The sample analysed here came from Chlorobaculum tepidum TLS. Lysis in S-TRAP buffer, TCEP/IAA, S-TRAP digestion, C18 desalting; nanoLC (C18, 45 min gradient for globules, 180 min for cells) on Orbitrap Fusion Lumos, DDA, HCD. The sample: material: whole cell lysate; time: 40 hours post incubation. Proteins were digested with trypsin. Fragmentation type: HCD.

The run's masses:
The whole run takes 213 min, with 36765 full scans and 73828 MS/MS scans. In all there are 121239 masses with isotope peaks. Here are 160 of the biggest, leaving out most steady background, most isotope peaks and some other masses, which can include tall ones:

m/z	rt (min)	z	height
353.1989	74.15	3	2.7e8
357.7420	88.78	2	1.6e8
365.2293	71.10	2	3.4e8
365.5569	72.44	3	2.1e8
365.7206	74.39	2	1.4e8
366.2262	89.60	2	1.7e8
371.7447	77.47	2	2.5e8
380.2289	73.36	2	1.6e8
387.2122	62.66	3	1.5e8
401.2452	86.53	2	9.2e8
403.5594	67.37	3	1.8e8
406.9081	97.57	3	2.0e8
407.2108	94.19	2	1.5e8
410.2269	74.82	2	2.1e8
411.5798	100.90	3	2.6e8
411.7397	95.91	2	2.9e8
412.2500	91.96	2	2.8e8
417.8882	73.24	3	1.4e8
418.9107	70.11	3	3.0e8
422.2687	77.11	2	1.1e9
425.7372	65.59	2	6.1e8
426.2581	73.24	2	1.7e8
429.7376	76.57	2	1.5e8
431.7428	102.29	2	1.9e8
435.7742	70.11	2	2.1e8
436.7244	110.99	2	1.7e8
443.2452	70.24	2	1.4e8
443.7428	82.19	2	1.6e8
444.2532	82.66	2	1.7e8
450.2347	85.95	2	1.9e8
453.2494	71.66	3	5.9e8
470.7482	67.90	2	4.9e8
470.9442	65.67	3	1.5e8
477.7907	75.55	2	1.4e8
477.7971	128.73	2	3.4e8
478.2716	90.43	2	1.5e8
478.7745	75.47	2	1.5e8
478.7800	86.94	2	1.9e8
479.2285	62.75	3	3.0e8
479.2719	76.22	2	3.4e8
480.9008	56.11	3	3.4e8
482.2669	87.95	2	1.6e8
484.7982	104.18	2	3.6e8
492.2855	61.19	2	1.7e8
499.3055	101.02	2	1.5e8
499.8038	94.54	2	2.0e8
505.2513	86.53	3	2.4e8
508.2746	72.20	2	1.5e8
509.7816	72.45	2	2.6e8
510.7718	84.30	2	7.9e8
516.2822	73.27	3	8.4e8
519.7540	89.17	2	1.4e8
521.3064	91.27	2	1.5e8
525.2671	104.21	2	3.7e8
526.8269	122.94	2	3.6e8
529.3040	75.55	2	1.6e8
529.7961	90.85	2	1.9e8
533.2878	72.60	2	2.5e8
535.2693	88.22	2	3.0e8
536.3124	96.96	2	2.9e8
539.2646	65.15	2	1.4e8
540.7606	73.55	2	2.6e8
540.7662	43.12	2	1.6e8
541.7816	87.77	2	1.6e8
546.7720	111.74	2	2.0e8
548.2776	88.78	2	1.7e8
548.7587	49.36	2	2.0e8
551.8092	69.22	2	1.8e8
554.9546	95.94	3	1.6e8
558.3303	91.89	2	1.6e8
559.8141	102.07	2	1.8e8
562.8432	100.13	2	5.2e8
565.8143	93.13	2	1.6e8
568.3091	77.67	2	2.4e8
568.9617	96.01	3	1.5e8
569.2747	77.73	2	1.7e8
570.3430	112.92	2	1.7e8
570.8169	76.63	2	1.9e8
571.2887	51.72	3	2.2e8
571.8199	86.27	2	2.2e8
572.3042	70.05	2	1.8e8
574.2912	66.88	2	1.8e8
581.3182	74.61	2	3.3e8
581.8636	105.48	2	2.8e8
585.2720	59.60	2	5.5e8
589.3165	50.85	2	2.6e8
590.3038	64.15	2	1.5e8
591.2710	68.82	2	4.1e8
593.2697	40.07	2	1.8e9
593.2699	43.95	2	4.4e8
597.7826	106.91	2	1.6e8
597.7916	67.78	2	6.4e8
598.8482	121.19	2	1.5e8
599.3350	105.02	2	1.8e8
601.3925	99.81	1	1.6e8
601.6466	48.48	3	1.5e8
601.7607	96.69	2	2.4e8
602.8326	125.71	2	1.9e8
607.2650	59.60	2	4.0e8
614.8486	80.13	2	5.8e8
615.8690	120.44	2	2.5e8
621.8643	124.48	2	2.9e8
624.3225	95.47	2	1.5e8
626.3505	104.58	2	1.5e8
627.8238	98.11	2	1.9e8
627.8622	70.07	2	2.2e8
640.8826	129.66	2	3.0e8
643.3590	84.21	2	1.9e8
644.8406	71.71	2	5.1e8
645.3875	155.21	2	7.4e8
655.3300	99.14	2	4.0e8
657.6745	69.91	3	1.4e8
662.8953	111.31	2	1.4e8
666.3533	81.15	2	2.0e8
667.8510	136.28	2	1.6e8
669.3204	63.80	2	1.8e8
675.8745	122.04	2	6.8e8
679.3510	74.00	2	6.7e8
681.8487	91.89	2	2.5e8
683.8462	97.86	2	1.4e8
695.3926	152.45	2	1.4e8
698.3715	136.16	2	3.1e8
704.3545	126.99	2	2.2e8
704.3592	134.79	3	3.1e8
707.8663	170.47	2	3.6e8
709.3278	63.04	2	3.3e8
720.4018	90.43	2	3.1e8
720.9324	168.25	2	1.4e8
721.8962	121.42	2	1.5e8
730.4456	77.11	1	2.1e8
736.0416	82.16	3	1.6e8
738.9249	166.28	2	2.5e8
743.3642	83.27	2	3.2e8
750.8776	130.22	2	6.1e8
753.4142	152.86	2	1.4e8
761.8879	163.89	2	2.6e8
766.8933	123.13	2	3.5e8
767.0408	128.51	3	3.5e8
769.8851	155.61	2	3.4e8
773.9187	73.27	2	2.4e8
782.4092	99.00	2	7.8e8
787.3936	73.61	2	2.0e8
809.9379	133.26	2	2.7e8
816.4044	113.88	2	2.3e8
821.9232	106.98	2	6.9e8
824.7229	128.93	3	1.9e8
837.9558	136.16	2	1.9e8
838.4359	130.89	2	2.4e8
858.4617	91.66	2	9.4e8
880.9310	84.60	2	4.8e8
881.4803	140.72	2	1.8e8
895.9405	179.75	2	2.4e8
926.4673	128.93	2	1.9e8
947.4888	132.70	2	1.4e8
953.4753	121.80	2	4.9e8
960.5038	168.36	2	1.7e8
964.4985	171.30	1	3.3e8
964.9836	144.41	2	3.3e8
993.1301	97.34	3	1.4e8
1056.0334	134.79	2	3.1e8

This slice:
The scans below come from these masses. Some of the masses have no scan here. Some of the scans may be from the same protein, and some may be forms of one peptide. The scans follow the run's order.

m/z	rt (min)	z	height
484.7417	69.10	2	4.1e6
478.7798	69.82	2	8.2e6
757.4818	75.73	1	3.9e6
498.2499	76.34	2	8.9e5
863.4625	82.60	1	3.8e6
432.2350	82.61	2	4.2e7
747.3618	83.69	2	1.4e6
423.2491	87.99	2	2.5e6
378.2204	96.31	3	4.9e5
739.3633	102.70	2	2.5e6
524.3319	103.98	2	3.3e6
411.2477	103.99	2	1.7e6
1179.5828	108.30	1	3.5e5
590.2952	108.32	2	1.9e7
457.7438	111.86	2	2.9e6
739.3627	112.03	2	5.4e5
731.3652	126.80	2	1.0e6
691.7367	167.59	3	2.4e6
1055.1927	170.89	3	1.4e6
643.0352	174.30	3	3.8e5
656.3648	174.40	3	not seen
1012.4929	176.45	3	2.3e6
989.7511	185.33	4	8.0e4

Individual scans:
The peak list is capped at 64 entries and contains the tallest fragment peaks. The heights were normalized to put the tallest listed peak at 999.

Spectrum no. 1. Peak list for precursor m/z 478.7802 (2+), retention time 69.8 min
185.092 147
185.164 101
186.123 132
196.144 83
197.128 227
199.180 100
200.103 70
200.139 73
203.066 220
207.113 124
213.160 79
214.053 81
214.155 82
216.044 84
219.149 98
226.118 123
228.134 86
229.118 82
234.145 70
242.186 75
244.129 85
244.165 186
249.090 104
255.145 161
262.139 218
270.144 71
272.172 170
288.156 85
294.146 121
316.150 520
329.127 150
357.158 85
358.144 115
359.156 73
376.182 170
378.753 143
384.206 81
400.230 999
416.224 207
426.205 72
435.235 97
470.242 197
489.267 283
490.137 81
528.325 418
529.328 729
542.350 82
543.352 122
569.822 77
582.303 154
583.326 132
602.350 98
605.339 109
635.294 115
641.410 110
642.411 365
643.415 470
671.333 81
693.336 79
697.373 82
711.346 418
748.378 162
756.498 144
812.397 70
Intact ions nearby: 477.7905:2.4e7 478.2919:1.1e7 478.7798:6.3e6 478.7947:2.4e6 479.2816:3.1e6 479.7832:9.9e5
Explained peaks: {"b2": 203.07, "PAG internal": 226.12, "a3": 288.16, "b3": 316.15, "y4": 400.23, "y5": 528.33, "y6": 641.41}
Interpretation: SDLIKPAGR
Estimated confidence: 0.95
Protein: Oxaloacetate decarboxylase, alpha subunit (oadA, Q8KE56)

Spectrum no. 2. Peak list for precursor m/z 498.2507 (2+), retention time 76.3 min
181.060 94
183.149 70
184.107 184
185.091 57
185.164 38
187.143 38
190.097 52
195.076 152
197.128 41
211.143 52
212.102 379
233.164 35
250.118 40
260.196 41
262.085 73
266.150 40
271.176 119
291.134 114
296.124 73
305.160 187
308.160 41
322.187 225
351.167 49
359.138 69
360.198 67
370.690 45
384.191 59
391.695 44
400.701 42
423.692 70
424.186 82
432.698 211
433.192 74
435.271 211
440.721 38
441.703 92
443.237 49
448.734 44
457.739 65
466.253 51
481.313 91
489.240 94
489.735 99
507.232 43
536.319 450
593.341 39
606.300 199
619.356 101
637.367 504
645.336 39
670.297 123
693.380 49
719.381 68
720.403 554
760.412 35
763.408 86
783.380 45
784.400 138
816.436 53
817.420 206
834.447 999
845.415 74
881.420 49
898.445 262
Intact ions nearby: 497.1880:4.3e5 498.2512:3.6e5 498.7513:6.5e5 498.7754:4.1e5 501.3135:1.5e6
Explained peaks: {"a2": 184.11, "b2-NH3": 195.08, "b2": 212.10, "NM(ox) internal": 262.09, "y2-NH3": 305.16, "y2": 322.19, "b3": 359.14, "y6-NH3²⁺": 384.19, "y3": 435.27, "y7-H2O²⁺": 440.72, "p-CH4SO²⁺": 466.25, "p-NH3²⁺": 489.74, "y4": 536.32, "y5-H2O": 619.36, "y5": 637.37, "y6-CH4SO": 720.40, "y6": 784.40, "y7-CH4SO": 834.45, "y7-NH3": 881.42, "y7": 898.45}
Interpretation: PNM(ox)TTIFR
Estimated confidence: 0.99
Protein: Purine nucleoside phosphorylase (deoD, Q8KBH2)

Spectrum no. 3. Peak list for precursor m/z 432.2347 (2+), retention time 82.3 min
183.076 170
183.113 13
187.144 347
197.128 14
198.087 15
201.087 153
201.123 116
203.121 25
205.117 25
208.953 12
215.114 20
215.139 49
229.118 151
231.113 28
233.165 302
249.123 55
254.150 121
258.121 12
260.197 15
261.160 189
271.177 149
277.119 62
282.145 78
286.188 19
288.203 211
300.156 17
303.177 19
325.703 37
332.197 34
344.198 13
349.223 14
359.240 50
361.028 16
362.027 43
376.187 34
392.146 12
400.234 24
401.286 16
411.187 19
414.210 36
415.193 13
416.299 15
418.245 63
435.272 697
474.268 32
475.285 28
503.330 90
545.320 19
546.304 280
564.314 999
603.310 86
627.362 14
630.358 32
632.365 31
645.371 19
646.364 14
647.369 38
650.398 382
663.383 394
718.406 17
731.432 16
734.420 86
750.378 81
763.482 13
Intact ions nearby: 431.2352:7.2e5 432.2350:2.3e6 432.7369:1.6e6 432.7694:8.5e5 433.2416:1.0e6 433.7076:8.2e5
Explained peaks: {"b2-H2O": 183.08, "b2": 201.09, "VE-CO internal": 201.12, "VE internal": 229.12, "FI-CO internal": 233.17, "EF-CO internal": 249.12, "FI internal": 261.16, "y2-NH3": 271.18, "EF internal": 277.12, "b3-H2O": 282.15, "y2": 288.20, "b3": 300.16, "y5²⁺": 332.20, "VEF internal": 376.19, "b4-H2O": 411.19, "y3-NH3": 418.25, "y3": 435.27, "y4-H2O": 546.30, "y4": 564.31, "y5-H2O": 645.37, "y5": 663.38, "y6": 734.42}
Interpretation: EAVEFIR
Estimated confidence: 0.99
Protein: Purine nucleoside phosphorylase (deoD, Q8KBH2)

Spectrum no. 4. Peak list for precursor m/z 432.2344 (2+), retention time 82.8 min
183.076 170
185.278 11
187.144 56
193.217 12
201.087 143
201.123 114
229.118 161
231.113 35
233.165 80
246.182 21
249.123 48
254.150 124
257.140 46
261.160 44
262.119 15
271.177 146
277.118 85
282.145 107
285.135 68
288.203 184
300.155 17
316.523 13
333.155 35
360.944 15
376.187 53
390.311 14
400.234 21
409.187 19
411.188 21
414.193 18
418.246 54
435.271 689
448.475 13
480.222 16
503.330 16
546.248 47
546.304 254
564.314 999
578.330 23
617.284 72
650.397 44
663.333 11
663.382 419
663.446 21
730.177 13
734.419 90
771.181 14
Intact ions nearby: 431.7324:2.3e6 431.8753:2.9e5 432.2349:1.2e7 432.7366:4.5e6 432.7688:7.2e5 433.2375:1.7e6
The same precursor as scan 3. The peaks in common include that scan's b2, b3, y2, y3, y4, y5 and y6.
Explained peaks: {"b2-H2O": 183.08, "b2": 201.09, "VE-CO internal": 201.12, "VE internal": 229.12, "FI-CO internal": 233.17, "EF-CO internal": 249.12, "FI internal": 261.16, "y2-NH3": 271.18, "EF internal": 277.12, "b3-H2O": 282.15, "y2": 288.20, "b3": 300.16, "VEF internal": 376.19, "b4-H2O": 411.19, "y3-NH3": 418.25, "y3": 435.27, "y4-H2O": 546.30, "y4": 564.31, "y5": 663.38, "y6": 734.42}
Interpretation: EAVEFIR
Estimated confidence: 0.99
Protein: Purine nucleoside phosphorylase (deoD, Q8KBH2)

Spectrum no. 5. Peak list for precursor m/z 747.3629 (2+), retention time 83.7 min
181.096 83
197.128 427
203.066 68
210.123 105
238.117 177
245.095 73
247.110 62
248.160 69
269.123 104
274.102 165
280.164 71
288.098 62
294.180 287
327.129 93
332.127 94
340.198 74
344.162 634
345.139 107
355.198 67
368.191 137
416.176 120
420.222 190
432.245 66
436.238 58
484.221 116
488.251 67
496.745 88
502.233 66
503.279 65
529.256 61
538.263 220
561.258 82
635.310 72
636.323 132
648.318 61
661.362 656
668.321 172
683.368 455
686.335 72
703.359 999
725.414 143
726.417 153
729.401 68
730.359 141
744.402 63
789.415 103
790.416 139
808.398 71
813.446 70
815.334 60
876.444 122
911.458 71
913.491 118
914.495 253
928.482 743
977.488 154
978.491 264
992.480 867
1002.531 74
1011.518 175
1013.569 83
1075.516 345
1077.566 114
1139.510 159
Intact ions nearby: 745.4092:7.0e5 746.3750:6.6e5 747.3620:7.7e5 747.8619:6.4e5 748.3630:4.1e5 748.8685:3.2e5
Explained peaks: {"b3-H2O": 238.12, "PGN internal": 269.12, "y2": 294.18, "M(ox)PS internal": 332.13, "PVM(ox) internal": 344.16, "b4": 355.20, "PGNV internal": 368.19, "b5-H2O": 484.22, "y9²⁺": 496.75, "b5": 502.23, "y10-H2O²⁺": 561.26, "y12-CH4SO²⁺": 636.32, "y6": 661.36, "y12²⁺": 668.32, "y7-CH4SO": 744.40, "y7": 808.40, "b8-H2O": 815.33, "y9-CH4SO": 928.48, "y9": 992.48, "y10-CH4SO": 1075.52, "y10": 1139.51}
Interpretation: GTPVM(ox)PSM(ox)PGNVFK
Estimated confidence: 0.90
Protein: Oxaloacetate decarboxylase, alpha subunit (oadA, Q8KE56)
Another precursor seems to contribute: AASDAVTSPLM(ox)EGVK/2 at m/z 746.37, with b4 345.14, b5 416.18, y4 432.25, y7 789.42, y8 876.44, y9 977.49

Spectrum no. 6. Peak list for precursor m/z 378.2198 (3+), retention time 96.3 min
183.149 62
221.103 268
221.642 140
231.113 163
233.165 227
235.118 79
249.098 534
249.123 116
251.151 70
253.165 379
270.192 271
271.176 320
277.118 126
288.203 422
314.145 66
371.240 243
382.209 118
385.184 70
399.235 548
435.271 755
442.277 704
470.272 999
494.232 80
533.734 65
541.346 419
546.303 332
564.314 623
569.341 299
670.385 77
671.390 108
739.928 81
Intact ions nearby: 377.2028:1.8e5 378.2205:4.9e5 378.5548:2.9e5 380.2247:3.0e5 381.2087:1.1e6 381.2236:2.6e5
Compared with scan 3, this peptide measures about 269.18 Da heavier. The peaks in common include that scan's y2, y3 and y4. Shifted by that mass: scan 3's b2 to 470.27 (b4 here), b3 to 569.34 (b5 here).
Explained peaks: {"EF-CO internal": 249.12, "b2-NH3": 253.17, "b2": 270.19, "y2-NH3": 271.18, "EF internal": 277.12, "y2": 288.20, "a3": 371.24, "b3-NH3": 382.21, "b3": 399.24, "y3": 435.27, "a4": 442.28, "b4": 470.27, "a5": 541.35, "y4-H2O": 546.30, "y4": 564.31, "b5": 569.34}
Interpretation: IREAVEFIR
Estimated confidence: 0.99
Protein: Purine nucleoside phosphorylase (deoD, Q8KBH2)

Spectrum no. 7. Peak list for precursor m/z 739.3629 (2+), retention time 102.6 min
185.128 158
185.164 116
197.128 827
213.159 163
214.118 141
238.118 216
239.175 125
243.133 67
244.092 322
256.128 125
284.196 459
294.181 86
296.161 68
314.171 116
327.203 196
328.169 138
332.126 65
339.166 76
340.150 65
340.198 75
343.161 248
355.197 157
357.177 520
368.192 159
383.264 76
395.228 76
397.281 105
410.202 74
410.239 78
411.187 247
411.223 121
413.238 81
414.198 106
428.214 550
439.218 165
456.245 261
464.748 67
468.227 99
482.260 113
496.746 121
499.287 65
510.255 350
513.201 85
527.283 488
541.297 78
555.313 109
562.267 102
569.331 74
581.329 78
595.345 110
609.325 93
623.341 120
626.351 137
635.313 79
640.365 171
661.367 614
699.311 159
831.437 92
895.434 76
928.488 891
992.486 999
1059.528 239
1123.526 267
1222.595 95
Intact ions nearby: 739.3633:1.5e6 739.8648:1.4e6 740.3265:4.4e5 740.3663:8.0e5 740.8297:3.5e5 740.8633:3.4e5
Against scan 5, this peptide measures about 16.00 Da lighter. Recurring here: that scan's b4, y2, y6, y9 and y9²⁺. Moved by the same mass: scan 5's y10 to 1123.53.
Explained peaks: {"b3-H2O": 238.12, "b3": 256.13, "y2": 294.18, "a4": 327.20, "PVM internal": 328.17, "PSM(ox) internal": 332.13, "b4": 355.20, "PGNV internal": 368.19, "y8-H2O²⁺": 439.22, "y9-CH4SO²⁺": 464.75, "b5-H2O": 468.23, "y9²⁺": 496.75, "y10²⁺": 562.27, "y6": 661.37, "y8-CH4SO": 831.44, "y8": 895.43, "y9-CH4SO": 928.49, "y9": 992.49, "y10-CH4SO": 1059.53, "y10": 1123.53, "y11": 1222.60}
Interpretation: GTPVMPSM(ox)PGNVFK
Estimated confidence: 0.90
Protein: Oxaloacetate decarboxylase, alpha subunit (oadA, Q8KE56)

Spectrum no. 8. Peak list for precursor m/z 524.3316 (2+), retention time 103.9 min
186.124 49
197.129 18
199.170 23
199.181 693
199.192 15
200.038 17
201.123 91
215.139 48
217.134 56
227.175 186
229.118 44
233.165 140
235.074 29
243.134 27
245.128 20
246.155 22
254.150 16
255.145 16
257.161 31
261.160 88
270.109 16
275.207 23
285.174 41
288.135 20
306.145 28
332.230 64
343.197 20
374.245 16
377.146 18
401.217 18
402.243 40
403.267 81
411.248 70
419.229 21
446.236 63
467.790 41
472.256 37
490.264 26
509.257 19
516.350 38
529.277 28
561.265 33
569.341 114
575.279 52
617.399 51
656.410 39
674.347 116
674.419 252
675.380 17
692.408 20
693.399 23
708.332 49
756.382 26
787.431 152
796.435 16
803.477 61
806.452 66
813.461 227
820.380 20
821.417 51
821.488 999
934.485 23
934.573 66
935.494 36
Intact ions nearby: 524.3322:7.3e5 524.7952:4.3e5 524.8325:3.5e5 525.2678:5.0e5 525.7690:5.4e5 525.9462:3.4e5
Explained peaks: {"GK internal": 186.12, "TL-H2O internal": 197.13, "a2": 199.18, "TL internal": 215.14, "b2": 227.18, "IF-CO internal": 233.17, "AGK internal": 257.16, "IF internal": 261.16, "y2": 275.21, "FGT-H2O internal": 288.14, "FGT internal": 306.15, "y3": 332.23, "GTLA internal": 343.20, "b3": 374.25, "y8-H2O²⁺": 402.24, "y4": 403.27, "y8²⁺": 411.25, "IFGT internal": 419.23, "y9²⁺": 467.79, "y5": 516.35, "y6": 617.40, "y7-H2O": 656.41, "y7": 674.42, "y8-H2O": 803.48, "y8": 821.49, "y9": 934.57}
Interpretation: LIFGTLAGKK
Estimated confidence: 0.99
Protein: Purine nucleoside phosphorylase (deoD, Q8KBH2)
Another precursor seems to contribute: DILFDAEAR/2 at m/z 525.27, with b2 229.12, y2 246.16, y4 446.24, y5 561.27, y6 708.33, y7 821.42

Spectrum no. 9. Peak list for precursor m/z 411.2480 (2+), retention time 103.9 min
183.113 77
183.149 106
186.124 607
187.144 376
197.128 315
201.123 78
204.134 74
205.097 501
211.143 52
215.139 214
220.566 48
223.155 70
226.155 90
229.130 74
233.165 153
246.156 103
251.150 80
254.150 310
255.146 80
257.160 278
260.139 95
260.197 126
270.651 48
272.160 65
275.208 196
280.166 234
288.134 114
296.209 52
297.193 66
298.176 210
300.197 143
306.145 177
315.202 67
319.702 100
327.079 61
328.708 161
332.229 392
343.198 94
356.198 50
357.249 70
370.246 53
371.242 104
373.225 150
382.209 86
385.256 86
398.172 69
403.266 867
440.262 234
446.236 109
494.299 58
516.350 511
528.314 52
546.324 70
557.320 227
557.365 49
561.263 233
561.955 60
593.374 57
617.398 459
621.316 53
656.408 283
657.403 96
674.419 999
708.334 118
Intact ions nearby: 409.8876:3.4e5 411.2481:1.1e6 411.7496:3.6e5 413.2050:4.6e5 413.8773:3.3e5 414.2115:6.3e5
Against scan 8, the neutral mass is about 226.17 Da lighter. The two peak together, so the shorter may have broken off the longer in the ion source. Recurring here: scan 8's y2, y3, y4, y5, y6 and y7.
Explained peaks: {"GK internal": 186.12, "TL-CO internal": 187.14, "TL-H2O internal": 197.13, "b2": 205.10, "TL internal": 215.14, "GTL-H2O internal": 254.15, "AGK internal": 257.16, "GTL internal": 272.16, "y2": 275.21, "b3-H2O": 288.13, "y6-H2O²⁺": 300.20, "b3": 306.15, "y3-NH3": 315.20, "y7-H2O²⁺": 328.71, "y3": 332.23, "GTLA internal": 343.20, "LAGK internal": 370.25, "y4-H2O": 385.26, "y4": 403.27, "y5": 516.35, "y6": 617.40, "y7-H2O": 656.41, "y7": 674.42}
Interpretation: FGTLAGKK
Estimated confidence: 0.99
Protein: Purine nucleoside phosphorylase (deoD, Q8KBH2)

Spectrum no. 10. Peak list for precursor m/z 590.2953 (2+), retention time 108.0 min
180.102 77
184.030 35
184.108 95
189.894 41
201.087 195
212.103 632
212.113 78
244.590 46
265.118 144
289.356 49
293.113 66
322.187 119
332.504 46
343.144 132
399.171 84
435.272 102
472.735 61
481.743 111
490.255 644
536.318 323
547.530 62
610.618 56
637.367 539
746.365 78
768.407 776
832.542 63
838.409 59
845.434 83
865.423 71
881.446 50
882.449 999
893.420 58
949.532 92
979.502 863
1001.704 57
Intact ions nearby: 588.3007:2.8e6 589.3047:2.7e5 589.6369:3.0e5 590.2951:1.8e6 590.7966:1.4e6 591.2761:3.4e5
Against scan 2, the neutral mass is about 184.09 Da heavier. The peaks in common include scan 2's y2, y3, y4 and y5.
Explained peaks: {"PN-CO internal": 184.11, "b2": 201.09, "PN internal": 212.10, "y2": 322.19, "PNM internal": 343.14, "y3": 435.27, "y8-NH3²⁺": 481.74, "y8²⁺": 490.26, "y4": 536.32, "y5": 637.37, "y6": 768.41, "y7-NH3": 865.42, "y7": 882.45, "y8": 979.50}
Interpretation: AEPNMTTIFR
Estimated confidence: 0.99
Protein: Purine nucleoside phosphorylase (deoD, Q8KBH2)

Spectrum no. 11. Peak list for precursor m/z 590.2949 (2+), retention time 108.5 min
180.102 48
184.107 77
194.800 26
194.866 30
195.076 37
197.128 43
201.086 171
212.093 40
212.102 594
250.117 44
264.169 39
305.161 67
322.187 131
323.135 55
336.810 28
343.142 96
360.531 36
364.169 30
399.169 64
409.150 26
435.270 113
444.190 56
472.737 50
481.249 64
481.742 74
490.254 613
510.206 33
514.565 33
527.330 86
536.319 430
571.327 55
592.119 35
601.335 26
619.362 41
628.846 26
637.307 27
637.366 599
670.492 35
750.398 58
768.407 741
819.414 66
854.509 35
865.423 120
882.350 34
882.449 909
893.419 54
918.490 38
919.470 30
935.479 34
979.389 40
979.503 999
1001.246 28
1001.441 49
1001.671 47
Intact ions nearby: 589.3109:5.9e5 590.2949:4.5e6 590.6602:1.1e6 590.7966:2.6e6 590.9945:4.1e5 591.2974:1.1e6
The same precursor as scan 10. The peaks in common include scan 10's y2, y3, y4, y5, y6, y7, y8 and y8²⁺.
Explained peaks: {"PN-CO internal": 184.11, "b2": 201.09, "PN internal": 212.10, "y2-NH3": 305.16, "y2": 322.19, "PNM internal": 343.14, "y3": 435.27, "PNMT internal": 444.19, "y8-H2O²⁺": 481.25, "y8-NH3²⁺": 481.74, "y8²⁺": 490.25, "y4": 536.32, "y5-H2O": 619.36, "y5": 637.37, "y6-H2O": 750.40, "y6": 768.41, "y7-NH3": 865.42, "y7": 882.45, "y8": 979.50}
Interpretation: AEPNMTTIFR
Estimated confidence: 0.99
Protein: Purine nucleoside phosphorylase (deoD, Q8KBH2)

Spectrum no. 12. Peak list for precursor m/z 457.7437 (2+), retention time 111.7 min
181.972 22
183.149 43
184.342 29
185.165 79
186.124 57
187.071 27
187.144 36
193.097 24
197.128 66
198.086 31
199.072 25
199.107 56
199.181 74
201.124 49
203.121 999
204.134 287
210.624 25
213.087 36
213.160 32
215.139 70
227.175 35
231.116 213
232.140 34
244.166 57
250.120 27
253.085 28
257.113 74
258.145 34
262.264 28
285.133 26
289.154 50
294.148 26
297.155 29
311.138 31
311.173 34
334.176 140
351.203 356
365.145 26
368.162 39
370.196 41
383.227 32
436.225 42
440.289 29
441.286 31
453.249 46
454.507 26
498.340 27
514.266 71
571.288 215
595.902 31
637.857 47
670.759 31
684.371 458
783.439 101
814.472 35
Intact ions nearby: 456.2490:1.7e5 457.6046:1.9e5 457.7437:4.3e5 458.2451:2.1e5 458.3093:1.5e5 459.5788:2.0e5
Explained peaks: {"VL-CO internal": 185.17, "y2-H2O": 186.12, "a2": 203.12, "y2": 204.13, "VL internal": 213.16, "b2": 231.12, "YF internal": 311.14, "y3-NH3": 334.18, "y3": 351.20, "GYF internal": 368.16, "y4": 514.27, "y5": 571.29, "y6": 684.37, "y7": 783.44}
Interpretation: MVLGYFGK
Estimated confidence: 0.99
Protein: Oxaloacetate decarboxylase, alpha subunit (oadA, Q8KE56)

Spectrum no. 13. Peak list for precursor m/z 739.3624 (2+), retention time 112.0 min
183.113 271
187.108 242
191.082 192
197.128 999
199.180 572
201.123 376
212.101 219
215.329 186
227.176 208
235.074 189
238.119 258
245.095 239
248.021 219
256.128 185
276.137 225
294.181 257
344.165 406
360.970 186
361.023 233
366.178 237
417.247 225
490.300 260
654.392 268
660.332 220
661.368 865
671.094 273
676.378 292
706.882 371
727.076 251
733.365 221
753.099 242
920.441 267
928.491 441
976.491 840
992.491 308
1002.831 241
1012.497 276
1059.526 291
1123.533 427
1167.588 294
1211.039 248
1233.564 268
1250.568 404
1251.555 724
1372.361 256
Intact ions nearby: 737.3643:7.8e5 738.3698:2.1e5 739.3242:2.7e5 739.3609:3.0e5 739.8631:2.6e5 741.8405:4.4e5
Same precursor as scan 7, but 9 min later. A modification may sit on another residue here, which would move the fragments between the two sites. Recurring here: that scan's b3, y2, y6 and y10.
Explained peaks: {"b3-H2O": 238.12, "b3": 256.13, "y2": 294.18, "PVM(ox) internal": 344.17, "y12²⁺": 660.33, "y6": 661.37, "y9": 976.49, "y10-CH4SO": 1059.53, "y10": 1123.53}
Interpretation: GTPVM(ox)PSMPGNVFK
Estimated confidence: 0.75
Other candidates: GTPVMPSM(ox)PGNVFK 0.15
Protein: Oxaloacetate decarboxylase, alpha subunit (oadA, Q8KE56)

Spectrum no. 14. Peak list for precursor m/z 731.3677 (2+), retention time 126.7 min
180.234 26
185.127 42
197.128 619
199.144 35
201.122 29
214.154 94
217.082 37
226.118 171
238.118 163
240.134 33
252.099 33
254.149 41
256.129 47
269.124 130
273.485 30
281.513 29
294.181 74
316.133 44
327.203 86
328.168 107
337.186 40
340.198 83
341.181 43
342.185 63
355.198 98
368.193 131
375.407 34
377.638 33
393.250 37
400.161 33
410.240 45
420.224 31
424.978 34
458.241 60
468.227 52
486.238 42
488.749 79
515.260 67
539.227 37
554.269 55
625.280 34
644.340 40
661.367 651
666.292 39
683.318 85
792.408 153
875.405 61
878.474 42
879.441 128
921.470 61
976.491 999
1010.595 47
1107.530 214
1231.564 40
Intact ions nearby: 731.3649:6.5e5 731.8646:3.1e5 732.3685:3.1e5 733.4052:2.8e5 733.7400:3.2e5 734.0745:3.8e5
Relative to scan 7, the neutral mass is about 15.99 Da lighter. Recurring here: that scan's b3, b4, y2 and y6. Moved by the same mass, divided by the ion's charge: scan 7's y8 to 879.44, y9 to 976.49, y9²⁺ to 488.75, y10 to 1107.53, y10²⁺ to 554.27.
Explained peaks: {"PV internal": 197.13, "b3-H2O": 238.12, "b3": 256.13, "PGN internal": 269.12, "y2": 294.18, "MPS internal": 316.13, "a4": 327.20, "PVM internal": 328.17, "b4-H2O": 337.19, "b4": 355.20, "PGNV internal": 368.19, "y3": 393.25, "MPGN internal": 400.16, "a5": 458.24, "b5-H2O": 468.23, "b5": 486.24, "y9²⁺": 488.75, "PGNVF internal": 515.26, "y10²⁺": 554.27, "y6-NH3": 644.34, "y6": 661.37, "y7": 792.41, "y8": 879.44, "y9": 976.49, "y10": 1107.53}
Interpretation: GTPVMPSMPGNVFK
Estimated confidence: 0.99
Protein: Oxaloacetate decarboxylase, alpha subunit (oadA, Q8KE56)

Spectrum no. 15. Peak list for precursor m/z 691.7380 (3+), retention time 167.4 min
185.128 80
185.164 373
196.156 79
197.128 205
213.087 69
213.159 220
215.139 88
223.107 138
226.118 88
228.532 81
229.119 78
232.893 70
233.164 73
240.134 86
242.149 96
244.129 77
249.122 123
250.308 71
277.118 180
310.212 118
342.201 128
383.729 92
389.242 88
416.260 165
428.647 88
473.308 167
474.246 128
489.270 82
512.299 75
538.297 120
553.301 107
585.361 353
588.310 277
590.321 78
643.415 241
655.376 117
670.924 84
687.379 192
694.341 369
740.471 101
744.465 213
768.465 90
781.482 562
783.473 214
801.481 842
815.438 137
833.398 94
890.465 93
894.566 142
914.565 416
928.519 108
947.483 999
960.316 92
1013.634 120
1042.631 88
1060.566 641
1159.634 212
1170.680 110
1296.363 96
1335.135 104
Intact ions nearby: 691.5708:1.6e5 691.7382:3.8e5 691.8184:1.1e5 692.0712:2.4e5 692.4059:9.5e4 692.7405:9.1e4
Explained peaks: {"PV internal": 197.13, "y5": 473.31, "b9²⁺": 474.25, "y7": 643.42, "b6": 694.34, "y8": 744.47, "y9-H2O": 783.47, "y9": 801.48, "b8": 890.47, "y10": 914.57, "b9": 947.48, "y11": 1013.63, "b10": 1060.57, "b11": 1159.63}
Interpretation: KTTAEYPVGIVLGTGLGGLVK
Estimated confidence: 0.90
Protein: Purine nucleoside phosphorylase (deoD, Q8KBH2)
Another precursor seems to contribute: LVEFLPVPVIEK/2 at m/z 691.92, with b2 213.16, b3 342.20, y3 389.24, b4 489.27, y5 585.36, y7 781.48, y8 894.57, y10 1170.68

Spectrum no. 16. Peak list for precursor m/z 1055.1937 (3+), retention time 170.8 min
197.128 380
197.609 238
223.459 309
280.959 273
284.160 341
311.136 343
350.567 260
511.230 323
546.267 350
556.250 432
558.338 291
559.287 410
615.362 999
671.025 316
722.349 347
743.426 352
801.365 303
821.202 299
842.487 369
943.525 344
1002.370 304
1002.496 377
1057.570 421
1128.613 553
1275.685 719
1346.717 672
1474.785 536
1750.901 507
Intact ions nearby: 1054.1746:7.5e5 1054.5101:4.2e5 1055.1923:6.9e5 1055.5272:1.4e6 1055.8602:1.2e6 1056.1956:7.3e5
Explained peaks: {"PV internal": 197.13, "PVS internal": 284.16, "FY internal": 311.14, "y4": 558.34, "PVSQF internal": 559.29, "y5": 615.36, "PVSQFY internal": 722.35, "y6": 743.43, "y7": 842.49, "y8": 943.53, "y9": 1057.57, "y10": 1128.61, "y11": 1275.69, "y12": 1346.72, "y13": 1474.79}
Interpretation: GGFGSSVTPVSQFYFQQAFANTVQGPWKK
Estimated confidence: 0.90
Protein: Oxaloacetate decarboxylase, alpha subunit (oadA, Q8KE56)

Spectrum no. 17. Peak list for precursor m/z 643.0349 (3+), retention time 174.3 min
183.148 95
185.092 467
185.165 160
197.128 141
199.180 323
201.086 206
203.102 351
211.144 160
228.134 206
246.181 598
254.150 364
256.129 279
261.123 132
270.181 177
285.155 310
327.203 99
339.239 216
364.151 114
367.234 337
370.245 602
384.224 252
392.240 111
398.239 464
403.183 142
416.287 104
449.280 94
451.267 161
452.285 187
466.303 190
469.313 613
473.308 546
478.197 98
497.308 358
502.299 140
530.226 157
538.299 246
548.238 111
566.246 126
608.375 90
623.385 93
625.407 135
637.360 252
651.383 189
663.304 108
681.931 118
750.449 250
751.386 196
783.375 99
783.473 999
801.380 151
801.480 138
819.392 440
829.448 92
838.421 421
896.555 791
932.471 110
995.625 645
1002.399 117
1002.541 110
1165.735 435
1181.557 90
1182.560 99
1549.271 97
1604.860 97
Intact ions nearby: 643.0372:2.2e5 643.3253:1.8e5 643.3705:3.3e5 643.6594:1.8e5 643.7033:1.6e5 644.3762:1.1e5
Explained peaks: {"b2-H2O": 185.09, "PV internal": 197.13, "AE internal": 201.09, "b2": 203.10, "GLG internal": 228.13, "y2": 246.18, "PVG internal": 254.15, "b3-H2O": 256.13, "YP internal": 261.12, "VGI internal": 270.18, "GLGG internal": 285.16, "GGLV internal": 327.20, "AEY internal": 364.15, "PVGI internal": 367.23, "y9²⁺": 392.24, "b4": 403.18, "y4": 416.29, "PVGIV internal": 466.30, "y5": 473.31, "b5-H2O": 548.24, "b5": 566.25, "p-NH3³⁺": 637.36, "b6": 663.30, "y9": 783.47, "b8-H2O": 801.38, "b8": 819.39, "y10": 896.56, "b9": 932.47, "y11": 995.63, "y13": 1165.74}
Interpretation: TTAEYPVGIVLGT(-h2o)GLGGLVK
Estimated confidence: 0.45
Protein: Purine nucleoside phosphorylase (deoD, Q8KBH2), if the peptide is right

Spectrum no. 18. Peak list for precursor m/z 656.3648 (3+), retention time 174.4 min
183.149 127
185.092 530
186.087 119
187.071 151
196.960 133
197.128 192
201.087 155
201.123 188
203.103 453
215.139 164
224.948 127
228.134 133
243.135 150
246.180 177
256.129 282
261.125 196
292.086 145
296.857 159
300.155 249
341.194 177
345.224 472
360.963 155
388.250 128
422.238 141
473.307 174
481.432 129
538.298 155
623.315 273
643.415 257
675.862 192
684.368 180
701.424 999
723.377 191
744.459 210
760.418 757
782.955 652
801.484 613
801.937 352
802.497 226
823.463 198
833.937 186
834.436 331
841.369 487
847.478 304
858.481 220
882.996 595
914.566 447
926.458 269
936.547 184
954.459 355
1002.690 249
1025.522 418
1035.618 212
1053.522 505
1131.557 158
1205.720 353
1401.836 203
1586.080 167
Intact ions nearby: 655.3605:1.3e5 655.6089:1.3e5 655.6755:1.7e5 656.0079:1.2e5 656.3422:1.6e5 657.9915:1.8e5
Explained peaks: nothing assigned
Interpretation: no confident match

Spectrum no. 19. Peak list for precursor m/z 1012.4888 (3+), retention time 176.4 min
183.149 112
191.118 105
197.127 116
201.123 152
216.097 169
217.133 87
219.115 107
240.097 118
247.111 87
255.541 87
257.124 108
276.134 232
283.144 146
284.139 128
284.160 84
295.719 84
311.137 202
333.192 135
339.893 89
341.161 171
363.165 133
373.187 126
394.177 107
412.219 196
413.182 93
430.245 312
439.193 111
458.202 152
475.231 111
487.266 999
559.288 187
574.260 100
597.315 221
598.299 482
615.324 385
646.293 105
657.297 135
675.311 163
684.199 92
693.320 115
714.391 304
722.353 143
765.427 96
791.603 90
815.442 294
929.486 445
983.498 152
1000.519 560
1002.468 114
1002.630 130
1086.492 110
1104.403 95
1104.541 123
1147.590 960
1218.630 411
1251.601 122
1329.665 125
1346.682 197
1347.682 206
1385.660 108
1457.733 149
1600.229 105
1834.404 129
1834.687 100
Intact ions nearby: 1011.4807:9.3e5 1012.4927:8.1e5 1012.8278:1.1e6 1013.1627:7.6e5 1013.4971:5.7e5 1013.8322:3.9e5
Relative to scan 16, this peptide measures about 128.11 Da lighter. Moved by the same mass: that scan's y6 to 615.32 (y5 here), y10 to 1000.52 (y9 here), y11 to 1147.59 (y10 here), y12 to 1218.63 (y11 here), y13 to 1346.68 (y12 here).
Explained peaks: {"AF-CO internal": 191.12, "PV internal": 197.13, "VT internal": 201.12, "SQ internal": 216.10, "AF internal": 219.12, "QQ internal": 257.12, "QF internal": 276.13, "FY-CO internal": 283.14, "PW internal": 284.14, "PVS internal": 284.16, "FY internal": 311.14, "y2": 333.19, "GPW internal": 341.16, "SQF internal": 363.17, "PVSQ internal": 412.22, "y3": 430.25, "FQQA internal": 475.23, "y4": 487.27, "PVSQF internal": 559.29, "b7-H2O": 574.26, "y5-NH3": 598.30, "y5": 615.32, "b8-H2O": 675.31, "b8": 693.32, "y6": 714.39, "PVSQFY internal": 722.35, "y7": 815.44, "y8": 929.49, "y9-NH3": 983.50, "y9": 1000.52, "b12": 1104.54, "y10": 1147.59, "y11": 1218.63, "b13": 1251.60, "y12-NH3": 1329.67, "y12": 1346.68, "y12 13C": 1347.68}
Interpretation: GGFGSSVTPVSQFYFQQAFANTVQGPWK
Estimated confidence: 0.90
Protein: Oxaloacetate decarboxylase, alpha subunit (oadA, Q8KE56)

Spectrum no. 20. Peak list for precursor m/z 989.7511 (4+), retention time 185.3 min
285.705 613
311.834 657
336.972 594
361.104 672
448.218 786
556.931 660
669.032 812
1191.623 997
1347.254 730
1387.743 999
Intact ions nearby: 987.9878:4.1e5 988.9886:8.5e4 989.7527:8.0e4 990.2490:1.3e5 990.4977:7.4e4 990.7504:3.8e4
Explained peaks: {"b4": 448.22, "y11": 1191.62, "y13": 1387.74}
Interpretation: SFNVVIADGMVM(ox)AQSIASGAQPFVMPVPTAVSAPQQHR selected as M+1
Estimated confidence: 0.20
Other candidates: SFNVVIADGMVMAQSIASGAQPFVM(ox)PVPTAVSAPQQHR selected as M+1 0.20; SFNVVIADGM(ox)VMAQSIASGAQPFVMPVPTAVSAPQQHR selected as M+1 0.20
Protein: Oxaloacetate decarboxylase, alpha subunit (oadA, Q8KE56), if the peptide is right

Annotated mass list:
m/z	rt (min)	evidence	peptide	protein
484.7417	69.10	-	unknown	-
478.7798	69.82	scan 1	SDLIKPAGR	oadA
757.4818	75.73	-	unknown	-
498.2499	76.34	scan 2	PNM(ox)TTIFR	deoD
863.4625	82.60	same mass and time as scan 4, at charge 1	EAVEFIR	deoD
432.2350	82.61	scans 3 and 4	EAVEFIR	deoD
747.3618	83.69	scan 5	GTPVM(ox)PSM(ox)PGNVFK	oadA
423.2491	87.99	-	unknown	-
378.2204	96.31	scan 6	IREAVEFIR	deoD
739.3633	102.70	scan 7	GTPVMPSM(ox)PGNVFK	oadA
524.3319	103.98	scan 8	LIFGTLAGKK	deoD
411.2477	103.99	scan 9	FGTLAGKK	deoD
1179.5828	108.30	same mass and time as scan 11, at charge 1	AEPNMTTIFR	deoD
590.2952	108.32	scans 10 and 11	AEPNMTTIFR	deoD
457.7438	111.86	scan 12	MVLGYFGK	oadA
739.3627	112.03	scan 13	GTPVM(ox)PSMPGNVFK (site uncertain)	oadA
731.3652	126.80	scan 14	GTPVMPSMPGNVFK	oadA
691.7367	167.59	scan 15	KTTAEYPVGIVLGTGLGGLVK	deoD
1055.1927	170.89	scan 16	GGFGSSVTPVSQFYFQQAFANTVQGPWKK	oadA
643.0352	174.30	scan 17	TTAEYPVGIVLGT(-h2o)GLGGLVK (only a guess)	deoD, if the peptide is right
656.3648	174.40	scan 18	unknown	-
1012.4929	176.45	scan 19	GGFGSSVTPVSQFYFQQAFANTVQGPWK	oadA
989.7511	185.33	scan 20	SFNVVIADGMVM(ox)AQSIASGAQPFVMPVPTAVSAPQQHR selected as M+1 (only a guess)	oadA, if the peptide is right

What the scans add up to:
- Scans 1, 5, 7, 12, 13, 14, 16 and 19: 5 peptides of Oxaloacetate decarboxylase, alpha subunit (oadA, Q8KE56). These scans cover residues 342-370, 378-385, 497-505 and 558-571 of its 627 residues. Scan 20 may belong here too.
- Scans 2, 3, 4, 6, 8, 9, 10, 11 and 15: 7 peptides of Purine nucleoside phosphorylase (deoD, Q8KBH2). These scans cover residues 8-16, 18-38, 66-75 and 258-267 of its 273 residues. Scan 17 may belong here too.